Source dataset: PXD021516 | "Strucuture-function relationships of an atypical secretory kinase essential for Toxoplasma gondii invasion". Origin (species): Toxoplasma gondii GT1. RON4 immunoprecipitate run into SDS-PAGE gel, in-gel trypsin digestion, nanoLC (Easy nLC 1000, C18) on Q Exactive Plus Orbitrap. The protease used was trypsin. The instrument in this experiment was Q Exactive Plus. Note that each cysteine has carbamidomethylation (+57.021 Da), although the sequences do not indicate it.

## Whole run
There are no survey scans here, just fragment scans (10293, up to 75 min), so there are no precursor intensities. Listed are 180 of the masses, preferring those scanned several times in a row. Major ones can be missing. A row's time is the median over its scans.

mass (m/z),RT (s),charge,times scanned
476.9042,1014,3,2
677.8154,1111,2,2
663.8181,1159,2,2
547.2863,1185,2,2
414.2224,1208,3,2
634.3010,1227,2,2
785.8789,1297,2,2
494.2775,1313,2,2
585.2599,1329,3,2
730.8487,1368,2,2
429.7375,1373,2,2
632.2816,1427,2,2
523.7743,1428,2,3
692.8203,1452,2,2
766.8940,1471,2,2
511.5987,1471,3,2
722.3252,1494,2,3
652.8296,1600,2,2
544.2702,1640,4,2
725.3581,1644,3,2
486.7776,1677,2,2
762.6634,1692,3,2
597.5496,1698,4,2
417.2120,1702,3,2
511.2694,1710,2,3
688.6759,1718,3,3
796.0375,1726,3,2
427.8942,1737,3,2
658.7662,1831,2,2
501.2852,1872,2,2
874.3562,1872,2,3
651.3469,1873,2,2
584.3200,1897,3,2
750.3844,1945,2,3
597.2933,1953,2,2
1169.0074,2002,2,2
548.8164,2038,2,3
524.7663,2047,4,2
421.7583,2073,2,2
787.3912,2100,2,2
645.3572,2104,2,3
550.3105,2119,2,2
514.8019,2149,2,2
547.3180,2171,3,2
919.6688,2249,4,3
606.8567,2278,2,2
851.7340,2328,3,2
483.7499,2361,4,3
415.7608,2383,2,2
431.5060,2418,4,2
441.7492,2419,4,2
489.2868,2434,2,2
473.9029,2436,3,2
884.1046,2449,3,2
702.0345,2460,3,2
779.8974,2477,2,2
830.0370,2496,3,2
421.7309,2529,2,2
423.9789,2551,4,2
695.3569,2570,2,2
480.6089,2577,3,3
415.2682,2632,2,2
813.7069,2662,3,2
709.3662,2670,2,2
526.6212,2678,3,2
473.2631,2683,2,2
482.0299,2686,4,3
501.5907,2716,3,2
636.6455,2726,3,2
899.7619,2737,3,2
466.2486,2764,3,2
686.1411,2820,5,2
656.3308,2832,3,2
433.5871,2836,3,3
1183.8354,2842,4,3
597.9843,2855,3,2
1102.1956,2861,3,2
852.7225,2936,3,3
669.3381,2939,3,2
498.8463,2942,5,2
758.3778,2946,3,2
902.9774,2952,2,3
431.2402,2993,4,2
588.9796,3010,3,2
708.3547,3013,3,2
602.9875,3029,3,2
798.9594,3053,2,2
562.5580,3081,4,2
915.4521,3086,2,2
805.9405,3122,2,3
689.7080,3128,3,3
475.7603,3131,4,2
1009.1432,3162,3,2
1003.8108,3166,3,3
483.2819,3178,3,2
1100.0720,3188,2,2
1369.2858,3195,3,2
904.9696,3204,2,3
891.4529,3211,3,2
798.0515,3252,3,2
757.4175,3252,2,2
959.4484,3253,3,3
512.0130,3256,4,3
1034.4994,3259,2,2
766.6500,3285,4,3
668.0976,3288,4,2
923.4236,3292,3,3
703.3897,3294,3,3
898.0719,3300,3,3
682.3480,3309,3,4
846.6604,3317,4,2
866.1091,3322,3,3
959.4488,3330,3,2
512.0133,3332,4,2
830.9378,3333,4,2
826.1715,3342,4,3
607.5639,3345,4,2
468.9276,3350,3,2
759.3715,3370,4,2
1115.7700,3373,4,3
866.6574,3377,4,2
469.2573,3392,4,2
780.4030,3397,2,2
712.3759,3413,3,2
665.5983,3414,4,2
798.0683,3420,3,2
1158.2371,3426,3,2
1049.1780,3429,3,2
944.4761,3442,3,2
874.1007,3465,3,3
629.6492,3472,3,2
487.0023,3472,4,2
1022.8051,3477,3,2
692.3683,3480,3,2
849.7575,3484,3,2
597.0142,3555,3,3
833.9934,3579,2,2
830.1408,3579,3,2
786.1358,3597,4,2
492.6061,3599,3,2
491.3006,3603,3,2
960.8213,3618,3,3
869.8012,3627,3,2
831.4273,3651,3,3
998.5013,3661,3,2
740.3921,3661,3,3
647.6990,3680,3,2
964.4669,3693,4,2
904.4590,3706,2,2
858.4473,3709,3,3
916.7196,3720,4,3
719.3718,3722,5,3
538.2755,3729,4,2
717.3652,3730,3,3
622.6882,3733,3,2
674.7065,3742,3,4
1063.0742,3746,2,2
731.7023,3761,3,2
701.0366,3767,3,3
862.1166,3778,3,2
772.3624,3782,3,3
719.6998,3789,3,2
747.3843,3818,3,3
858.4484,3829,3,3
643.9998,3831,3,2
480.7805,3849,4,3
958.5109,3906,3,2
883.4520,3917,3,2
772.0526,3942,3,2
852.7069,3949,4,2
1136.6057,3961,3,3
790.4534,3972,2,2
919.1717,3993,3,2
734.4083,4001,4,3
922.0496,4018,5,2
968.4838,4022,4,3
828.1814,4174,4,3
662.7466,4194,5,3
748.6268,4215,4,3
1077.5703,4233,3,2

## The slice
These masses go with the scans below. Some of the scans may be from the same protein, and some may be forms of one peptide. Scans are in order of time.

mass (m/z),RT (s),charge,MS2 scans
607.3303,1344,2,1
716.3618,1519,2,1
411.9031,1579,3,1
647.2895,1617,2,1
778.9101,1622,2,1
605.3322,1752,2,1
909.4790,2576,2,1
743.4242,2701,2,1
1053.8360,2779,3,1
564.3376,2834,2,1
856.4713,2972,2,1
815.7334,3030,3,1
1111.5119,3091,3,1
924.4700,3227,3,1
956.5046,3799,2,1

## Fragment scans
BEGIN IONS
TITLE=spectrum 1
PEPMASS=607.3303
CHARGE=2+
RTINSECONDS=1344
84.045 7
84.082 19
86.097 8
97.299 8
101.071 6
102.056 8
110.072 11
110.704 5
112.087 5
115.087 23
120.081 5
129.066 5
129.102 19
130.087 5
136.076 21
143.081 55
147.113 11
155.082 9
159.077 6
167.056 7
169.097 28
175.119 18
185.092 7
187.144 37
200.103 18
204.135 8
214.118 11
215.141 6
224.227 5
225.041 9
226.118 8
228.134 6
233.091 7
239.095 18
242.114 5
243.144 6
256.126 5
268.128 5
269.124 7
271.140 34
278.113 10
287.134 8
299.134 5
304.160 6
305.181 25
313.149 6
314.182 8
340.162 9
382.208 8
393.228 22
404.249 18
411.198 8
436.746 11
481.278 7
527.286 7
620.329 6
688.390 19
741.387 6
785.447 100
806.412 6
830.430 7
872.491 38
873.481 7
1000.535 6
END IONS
Peak assignments:
- imm Q-NH3, 84.045
- imm K-NH3, 84.082
- imm Q, 101.071
- a2, 115.087
- internal AG, 129.066
- y1-H2O, 129.102
- y1-NH3, 130.087
- b2, 143.081
- y1, 147.113
- internal PG, 155.082
- internal AS, 159.077
- internal SP, 185.092
- internal AAG, 200.103
- y2, 204.135
- b3, 214.118
- internal QV, 228.134
- internal SPG, 242.114
- a4, 243.144
- internal ASP, 256.126
- b4, 271.140
- internal AGAS, 287.134
- y3, 305.181
- internal GASP, 313.149
- internal PGQV, 382.208
- y8(2+), 393.228
- y4, 404.249
- b6-H2O, 411.198
- y9(2+), 436.746
- internal PGQVV, 481.278
- y12-H2O(2+), 527.286
- y7, 688.390
- y8, 785.447
- y9, 872.491
- y11, 1000.535
What it could be: {"AAAGASPGQVVTGK": "99%"}
Protein: Transmembrane protein (TGGT1_220390, S7UH87)

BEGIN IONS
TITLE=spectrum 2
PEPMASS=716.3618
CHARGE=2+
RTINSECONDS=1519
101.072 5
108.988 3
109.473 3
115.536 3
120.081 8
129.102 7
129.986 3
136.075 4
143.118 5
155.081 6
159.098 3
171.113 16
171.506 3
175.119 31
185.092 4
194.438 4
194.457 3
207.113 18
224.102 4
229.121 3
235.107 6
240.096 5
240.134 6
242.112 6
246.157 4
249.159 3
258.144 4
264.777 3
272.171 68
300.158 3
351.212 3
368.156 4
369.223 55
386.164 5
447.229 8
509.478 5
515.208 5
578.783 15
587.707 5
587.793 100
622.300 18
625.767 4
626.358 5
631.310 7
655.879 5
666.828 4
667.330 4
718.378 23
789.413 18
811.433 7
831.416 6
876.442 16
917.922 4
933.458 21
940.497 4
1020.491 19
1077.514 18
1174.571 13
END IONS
Peak assignments:
- a2, 143.118
- internal PG, 155.081
- b2, 171.113
- y1, 175.119
- internal SP, 185.092
- internal GSP-H2O, 224.102
- b3-H2O, 240.134
- internal GSP, 242.112
- b3, 258.144
- internal PGSGS, 386.164
- y4, 447.229
- y13-H2O(2+), 578.783
- y13(2+), 587.793
- y14-H2O(2+), 622.300
- y14(2+), 631.310
- y7, 718.378
- y8, 789.413
- y9, 876.442
- y10, 933.458
- y11, 1020.491
- y12, 1077.514
- y13, 1174.571
What it could be: {"IGSPGSGSASALNASR": "99%"}
Protein: FHA domain-containing protein (TGGT1_287980, S7VY20)

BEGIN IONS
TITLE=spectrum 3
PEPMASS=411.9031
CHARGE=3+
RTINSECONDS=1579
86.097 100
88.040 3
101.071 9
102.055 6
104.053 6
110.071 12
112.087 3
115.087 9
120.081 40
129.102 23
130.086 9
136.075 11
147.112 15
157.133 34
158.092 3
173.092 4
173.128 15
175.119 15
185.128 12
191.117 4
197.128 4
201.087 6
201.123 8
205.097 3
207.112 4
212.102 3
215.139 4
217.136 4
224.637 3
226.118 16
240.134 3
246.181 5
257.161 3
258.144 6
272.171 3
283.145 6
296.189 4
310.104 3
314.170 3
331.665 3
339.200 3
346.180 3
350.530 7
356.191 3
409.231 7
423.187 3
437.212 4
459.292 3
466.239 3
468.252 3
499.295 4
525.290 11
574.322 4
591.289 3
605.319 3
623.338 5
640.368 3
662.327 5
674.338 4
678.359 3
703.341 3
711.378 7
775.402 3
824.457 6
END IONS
Peak assignments:
- imm L/I, 86.097
- imm D, 88.040
- imm Q, 101.071
- imm H, 110.071
- y1-H2O, 129.102
- y1-NH3, 130.086
- y1, 147.112
- a2, 157.133
- b2, 185.128
- internal PQ, 226.118
- y2-H2O, 257.161
- y2-NH3, 258.144
- internal PQI, 339.200
- y9(3+), 350.530
- y6(2+), 356.191
- internal IHDA, 437.212
- y4, 459.292
- y8-NH3(2+), 468.252
- y9(2+), 525.290
- y5, 574.322
- internal PQIHD, 591.289
- internal PQIHDA, 662.327
- y6, 711.378
- b7, 775.402
- y7, 824.457
What it could be: {"LAPQIHDAIQK": "99%"}
Protein: RuvB-like helicase (TGGT1_219590, S7V1Q8)

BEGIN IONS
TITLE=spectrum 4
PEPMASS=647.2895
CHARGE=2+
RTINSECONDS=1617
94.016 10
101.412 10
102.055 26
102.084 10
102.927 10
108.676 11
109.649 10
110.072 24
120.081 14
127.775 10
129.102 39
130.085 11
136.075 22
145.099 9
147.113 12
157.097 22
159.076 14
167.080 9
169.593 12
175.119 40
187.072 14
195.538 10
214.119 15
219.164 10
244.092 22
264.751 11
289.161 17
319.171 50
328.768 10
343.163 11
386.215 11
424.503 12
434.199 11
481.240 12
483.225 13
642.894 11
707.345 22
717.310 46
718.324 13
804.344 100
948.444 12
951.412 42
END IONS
Peak assignments:
- imm E, 102.055
- imm F, 120.081
- a2, 129.102
- b2, 157.097
- internal SA, 159.076
- y1, 175.119
- internal GE, 187.072
- b3, 214.119
- internal GGE, 244.092
- y3, 319.171
- b4, 343.163
- y4, 434.199
- y7, 717.310
- y8, 804.344
- y9, 951.412
What it could be: {"VGGEFSAPDDGSR": "99%"}
Protein: FHA domain-containing protein (TGGT1_287980, S7VY20)

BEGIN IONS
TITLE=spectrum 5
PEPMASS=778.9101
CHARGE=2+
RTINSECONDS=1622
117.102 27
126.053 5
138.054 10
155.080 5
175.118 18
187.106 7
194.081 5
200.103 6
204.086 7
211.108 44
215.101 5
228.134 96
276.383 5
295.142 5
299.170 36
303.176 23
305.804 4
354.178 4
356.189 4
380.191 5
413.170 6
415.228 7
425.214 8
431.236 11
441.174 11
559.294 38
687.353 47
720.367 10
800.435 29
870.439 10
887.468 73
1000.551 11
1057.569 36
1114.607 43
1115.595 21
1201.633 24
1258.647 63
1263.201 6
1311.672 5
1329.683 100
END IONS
Peak assignments:
- y1, 175.118
- internal QA, 200.103
- b2-NH3, 211.108
- b2, 228.134
- b3, 299.170
- y2, 303.176
- b4, 356.189
- b5-H2O, 425.214
- y3, 431.236
- y4, 559.294
- y5, 687.353
- y14-H2O(2+), 720.367
- y6, 800.435
- y7-NH3, 870.439
- y7, 887.468
- y8, 1000.551
- y9, 1057.569
- y10, 1114.607
- y11, 1201.633
- y12, 1258.647
- y13-H2O, 1311.672
- y13, 1329.683
What it could be: {"VQAGSGGLSLQQQQR": "99%"}
Protein: RuvB-like helicase (TGGT1_219590, S7V1Q8)

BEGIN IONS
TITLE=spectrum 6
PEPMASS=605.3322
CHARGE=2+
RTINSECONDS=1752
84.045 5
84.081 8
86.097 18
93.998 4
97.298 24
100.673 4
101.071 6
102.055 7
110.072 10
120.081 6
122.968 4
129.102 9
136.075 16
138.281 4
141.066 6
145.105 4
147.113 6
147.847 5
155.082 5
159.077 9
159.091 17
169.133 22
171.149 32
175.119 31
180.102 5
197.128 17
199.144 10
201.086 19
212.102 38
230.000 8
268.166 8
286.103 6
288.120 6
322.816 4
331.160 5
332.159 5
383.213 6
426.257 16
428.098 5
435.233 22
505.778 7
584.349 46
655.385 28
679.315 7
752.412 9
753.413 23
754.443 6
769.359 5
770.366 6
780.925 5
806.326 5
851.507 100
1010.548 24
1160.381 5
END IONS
Peak assignments:
- imm E-H2O, 84.045
- imm L/I, 86.097
- imm E, 102.055
- b2-H2O, 141.066
- internal PG, 155.082
- b2, 159.077
- internal PV-CO, 169.133
- y1, 175.119
- internal PV, 197.128
- internal AE, 201.086
- b3-H2O, 212.102
- internal PVA, 268.166
- internal SAE, 288.120
- y9(2+), 426.257
- y6, 584.349
- y7, 655.385
- y9, 851.507
What it could be: {"ASAEPVAPGAALR": "99%"}
Protein: FHA domain-containing protein (TGGT1_287980, S7VY20)

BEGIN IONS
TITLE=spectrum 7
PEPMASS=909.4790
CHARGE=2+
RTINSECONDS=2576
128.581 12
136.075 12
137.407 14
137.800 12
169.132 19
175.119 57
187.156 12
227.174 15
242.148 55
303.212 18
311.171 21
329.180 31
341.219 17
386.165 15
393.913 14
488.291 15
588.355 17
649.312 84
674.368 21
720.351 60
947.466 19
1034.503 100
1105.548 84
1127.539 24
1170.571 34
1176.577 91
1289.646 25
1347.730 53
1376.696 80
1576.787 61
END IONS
Peak assignments:
- y1, 175.119
- b2, 242.148
- b3-H2O, 311.171
- b3, 329.180
- y6, 649.312
- y7, 720.351
- y9, 947.466
- y10, 1034.503
- y11, 1105.548
- y12, 1176.577
- y13, 1289.646
- y14, 1376.696
- y16, 1576.787
What it could be: {"IQSLSLAASNLAGGTMQR": "99%"}
Protein: Apical cap protein 1 (TGGT1_311480, A0A125YRN6)

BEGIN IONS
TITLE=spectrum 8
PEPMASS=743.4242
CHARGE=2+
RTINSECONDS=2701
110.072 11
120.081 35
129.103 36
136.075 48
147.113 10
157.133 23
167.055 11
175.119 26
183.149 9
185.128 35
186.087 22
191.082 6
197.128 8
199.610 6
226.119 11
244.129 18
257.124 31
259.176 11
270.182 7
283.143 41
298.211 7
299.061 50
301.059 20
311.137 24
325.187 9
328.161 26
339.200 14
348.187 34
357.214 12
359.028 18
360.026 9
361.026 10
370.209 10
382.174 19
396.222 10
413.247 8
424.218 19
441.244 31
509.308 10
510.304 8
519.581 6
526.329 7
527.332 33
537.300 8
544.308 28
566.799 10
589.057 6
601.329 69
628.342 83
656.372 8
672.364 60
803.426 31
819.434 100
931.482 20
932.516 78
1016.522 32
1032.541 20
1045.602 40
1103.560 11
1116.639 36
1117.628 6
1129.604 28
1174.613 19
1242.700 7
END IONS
Peak assignments:
- imm F, 120.081
- y1-H2O, 129.103
- y1, 147.113
- a2, 157.133
- b2, 185.128
- internal GQ, 186.087
- internal PV, 197.128
- internal AGP, 226.119
- internal VGS, 244.129
- internal AGQ, 257.124
- internal ALL, 298.211
- internal AGPV, 325.187
- internal AGQA, 328.161
- y4, 348.187
- b4, 370.209
- a5, 413.247
- b5-NH3, 424.218
- b5, 441.244
- b6-NH3, 537.300
- y6, 544.308
- y7, 601.329
- y8, 672.364
- y9, 819.434
- y10, 932.516
- y11, 1045.602
- y12, 1116.639
What it could be: {"LAGQALLFAGPVGSGK": "99%"}
Protein: RuvB-like helicase (TGGT1_219590, S7V1Q8)

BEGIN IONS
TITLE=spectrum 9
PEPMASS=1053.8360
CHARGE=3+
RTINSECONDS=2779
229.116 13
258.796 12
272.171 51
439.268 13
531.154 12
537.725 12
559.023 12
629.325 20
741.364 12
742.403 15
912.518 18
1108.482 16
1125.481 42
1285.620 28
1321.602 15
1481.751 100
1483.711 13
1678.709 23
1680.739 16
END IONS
Peak assignments:
- internal VE, 229.116
- y2, 272.171
- y5, 629.325
- y13(2+), 741.364
- y6, 742.403
- y8, 912.518
- b11, 1125.481
- y11, 1285.620
- b13, 1321.602
- y13, 1481.751
What it could be: {"THTNPTGAESEPVVEEPVDEEAVIDLEPR": "90%"}
Protein: Uncharacterized protein (TGGT1_293360, A0A125YR46)

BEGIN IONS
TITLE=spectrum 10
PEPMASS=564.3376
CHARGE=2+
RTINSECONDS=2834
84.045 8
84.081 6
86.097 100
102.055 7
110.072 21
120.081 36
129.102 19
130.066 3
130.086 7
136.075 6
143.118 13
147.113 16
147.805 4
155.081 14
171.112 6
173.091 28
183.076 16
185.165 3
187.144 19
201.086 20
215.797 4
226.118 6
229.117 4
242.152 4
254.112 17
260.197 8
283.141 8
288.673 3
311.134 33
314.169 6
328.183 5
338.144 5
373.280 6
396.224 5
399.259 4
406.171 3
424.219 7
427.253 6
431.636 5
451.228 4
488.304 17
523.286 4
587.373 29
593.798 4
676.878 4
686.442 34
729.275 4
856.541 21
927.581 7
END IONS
Peak assignments:
- imm E-H2O, 84.045
- imm K-NH3, 84.081
- imm L/I, 86.097
- a1, 102.055
- y1-H2O, 129.102
- y1-NH3, 130.086
- internal GL-CO, 143.118
- y1, 147.113
- internal GL, 171.112
- a2, 173.091
- b2-H2O, 183.076
- b2, 201.086
- internal DL, 229.117
- b3-H2O, 254.112
- y2, 260.197
- b4-H2O, 311.134
- internal VVD, 314.169
- internal VDL, 328.183
- y3, 373.280
- b5-H2O, 424.219
- internal LVVD, 427.253
- y4, 488.304
- b6-H2O, 523.286
- y5, 587.373
- y6, 686.442
- y8, 856.541
- y9, 927.581
What it could be: {"EAAGLVVDLIK": "99%"}
Protein: RuvB-like helicase (TGGT1_219590, S7V1Q8)

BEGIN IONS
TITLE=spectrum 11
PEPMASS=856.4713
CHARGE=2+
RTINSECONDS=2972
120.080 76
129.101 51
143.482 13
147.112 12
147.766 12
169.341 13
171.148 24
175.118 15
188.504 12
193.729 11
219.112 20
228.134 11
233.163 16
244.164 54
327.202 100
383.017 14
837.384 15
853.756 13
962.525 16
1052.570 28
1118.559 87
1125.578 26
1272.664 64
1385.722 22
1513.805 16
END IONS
Peak assignments:
- imm F, 120.080
- y1-H2O, 129.101
- y1, 147.112
- a2, 171.148
- internal VQ, 228.134
- y2, 244.164
- b3, 327.202
- y8, 962.525
- y9, 1125.578
- y10, 1272.664
- y11, 1385.722
- y12, 1513.805
What it could be: {"VVQLFYDNIFTKPK": "99%"}
Protein: Putative phosphate carrier (TGGT1_278990, A0A125YTR2)

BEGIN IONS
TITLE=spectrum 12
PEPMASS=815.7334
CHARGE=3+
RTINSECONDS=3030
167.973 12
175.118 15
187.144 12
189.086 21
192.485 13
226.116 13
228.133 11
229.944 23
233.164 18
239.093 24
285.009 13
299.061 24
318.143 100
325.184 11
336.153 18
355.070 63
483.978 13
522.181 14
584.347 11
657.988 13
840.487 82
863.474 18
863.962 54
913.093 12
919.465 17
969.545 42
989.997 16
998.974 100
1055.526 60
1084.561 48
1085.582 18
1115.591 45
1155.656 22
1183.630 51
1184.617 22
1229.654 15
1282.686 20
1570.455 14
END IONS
Peak assignments:
- y1, 175.118
- b2, 189.086
- internal VQ, 228.133
- b3-H2O, 318.143
- b3, 336.153
- y7, 840.487
- y8, 969.545
- y17(2+), 998.974
- y18(2+), 1055.526
- y9, 1084.561
- y10, 1183.630
- y11, 1282.686
What it could be: {"TSFLCGLCSHVVDEPEVQVLR": "90%"}
Protein: Apical cap protein 1 (TGGT1_311480, A0A125YRN6)

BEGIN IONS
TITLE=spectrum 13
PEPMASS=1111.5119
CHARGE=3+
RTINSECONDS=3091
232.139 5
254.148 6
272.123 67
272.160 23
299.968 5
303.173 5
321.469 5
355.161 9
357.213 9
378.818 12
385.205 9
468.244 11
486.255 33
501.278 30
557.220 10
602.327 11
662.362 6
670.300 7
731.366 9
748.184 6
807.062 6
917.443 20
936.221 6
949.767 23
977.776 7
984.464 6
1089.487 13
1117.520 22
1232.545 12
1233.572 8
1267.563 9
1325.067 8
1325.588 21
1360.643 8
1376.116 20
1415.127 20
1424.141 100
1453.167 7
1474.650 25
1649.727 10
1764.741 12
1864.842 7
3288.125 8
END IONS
Peak assignments:
- y2, 232.139
- internal GLT-H2O, 254.148
- b3, 272.123
- internal GLT, 272.160
- y3, 303.173
- a4, 357.213
- b4, 385.205
- b5-H2O, 468.244
- b5, 486.255
- y5, 501.278
- internal PTDNE, 557.220
- y6, 602.327
- internal PTDNEI, 670.300
- y7, 731.366
- y8, 917.443
- y19(2+), 1089.487
- y10, 1117.520
- y11, 1232.545
- y22(2+), 1267.563
- y23(2+), 1325.067
- y12, 1360.643
- y25-H2O(2+), 1415.127
- y25(2+), 1424.141
- y26(2+), 1474.650
- y14, 1649.727
- y15, 1764.741
What it could be: {"DVGLTPTDNEISNLVDCEKDAEWETPTAGR": "99%"}
Protein: Apical cap protein 1 (TGGT1_311480, A0A125YRN6)

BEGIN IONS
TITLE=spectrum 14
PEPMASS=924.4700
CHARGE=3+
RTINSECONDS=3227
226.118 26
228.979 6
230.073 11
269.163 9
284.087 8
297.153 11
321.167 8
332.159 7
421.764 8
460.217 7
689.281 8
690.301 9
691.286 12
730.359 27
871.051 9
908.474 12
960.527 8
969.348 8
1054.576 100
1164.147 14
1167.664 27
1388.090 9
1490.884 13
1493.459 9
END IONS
Peak assignments:
- b3, 226.118
- b4, 297.153
- internal PAY, 332.159
- b5, 460.217
- y6, 730.359
- y9, 1054.576
- y10, 1167.664
- y13, 1490.884
What it could be: {"AGPAYMDFDAAGNPILIPVKPEDLEK": "90%"}
Protein: Uncharacterized protein (TGGT1_293360, A0A125YR46)

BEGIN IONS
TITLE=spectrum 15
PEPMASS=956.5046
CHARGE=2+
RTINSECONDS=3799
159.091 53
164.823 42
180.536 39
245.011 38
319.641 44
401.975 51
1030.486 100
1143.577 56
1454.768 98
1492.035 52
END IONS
Peak assignments:
- imm W, 159.091
- y9, 1030.486
- y10, 1143.577
- y13, 1454.768
What it could be: {"LGWTPTLLGYSMQGLFK": "60%"}
Protein: Putative phosphate carrier (TGGT1_278990, A0A125YTR2), if the peptide is right

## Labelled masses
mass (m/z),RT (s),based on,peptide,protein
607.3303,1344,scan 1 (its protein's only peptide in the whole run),AAAGASPGQVVTGK,Transmembrane protein (S7UH87) (rests on one peptide)
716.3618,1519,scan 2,IGSPGSGSASALNASR,FHA domain-containing protein (S7VY20)
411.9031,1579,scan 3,LAPQIHDAIQK,RuvB-like helicase (S7V1Q8)
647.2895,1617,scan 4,VGGEFSAPDDGSR,FHA domain-containing protein (S7VY20)
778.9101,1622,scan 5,VQAGSGGLSLQQQQR,RuvB-like helicase (S7V1Q8)
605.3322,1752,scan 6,ASAEPVAPGAALR,FHA domain-containing protein (S7VY20)
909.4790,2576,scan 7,IQSLSLAASNLAGGTMQR,Apical cap protein 1 (A0A125YRN6)
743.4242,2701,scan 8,LAGQALLFAGPVGSGK,RuvB-like helicase (S7V1Q8)
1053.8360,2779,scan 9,THTNPTGAESEPVVEEPVDEEAVIDLEPR,Uncharacterized protein (A0A125YR46)
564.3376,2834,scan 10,EAAGLVVDLIK,RuvB-like helicase (S7V1Q8)
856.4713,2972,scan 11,VVQLFYDNIFTKPK,Putative phosphate carrier (A0A125YTR2)
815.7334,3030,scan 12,TSFLCGLCSHVVDEPEVQVLR,Apical cap protein 1 (A0A125YRN6)
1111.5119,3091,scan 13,DVGLTPTDNEISNLVDCEKDAEWETPTAGR,Apical cap protein 1 (A0A125YRN6)
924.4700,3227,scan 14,AGPAYMDFDAAGNPILIPVKPEDLEK,Uncharacterized protein (A0A125YR46)
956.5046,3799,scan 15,LGWTPTLLGYSMQGLFK (uncertain),"Putative phosphate carrier (A0A125YTR2), if the peptide is right"

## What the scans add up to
- Scans 2, 4 and 6: 3 peptides of FHA domain-containing protein (TGGT1_287980, S7VY20). These scans cover residues 226-241, 952-964 and 1053-1065 of its 1141 residues.
- Scans 3, 5, 8 and 10: 4 peptides of RuvB-like helicase (TGGT1_219590, S7V1Q8). These scans cover residues 37-51, 84-94, 98-113 and 209-219 of its 492 residues.
- Scans 7, 12 and 13: 3 peptides of Apical cap protein 1 (TGGT1_311480, A0A125YRN6). These scans cover residues 80-97, 115-144 and 242-262 of its 386 residues.
- Scans 9 and 14: 2 peptides of Uncharacterized protein (TGGT1_293360, A0A125YR46). These scans cover residues 50-75 and 111-139 of its 243 residues.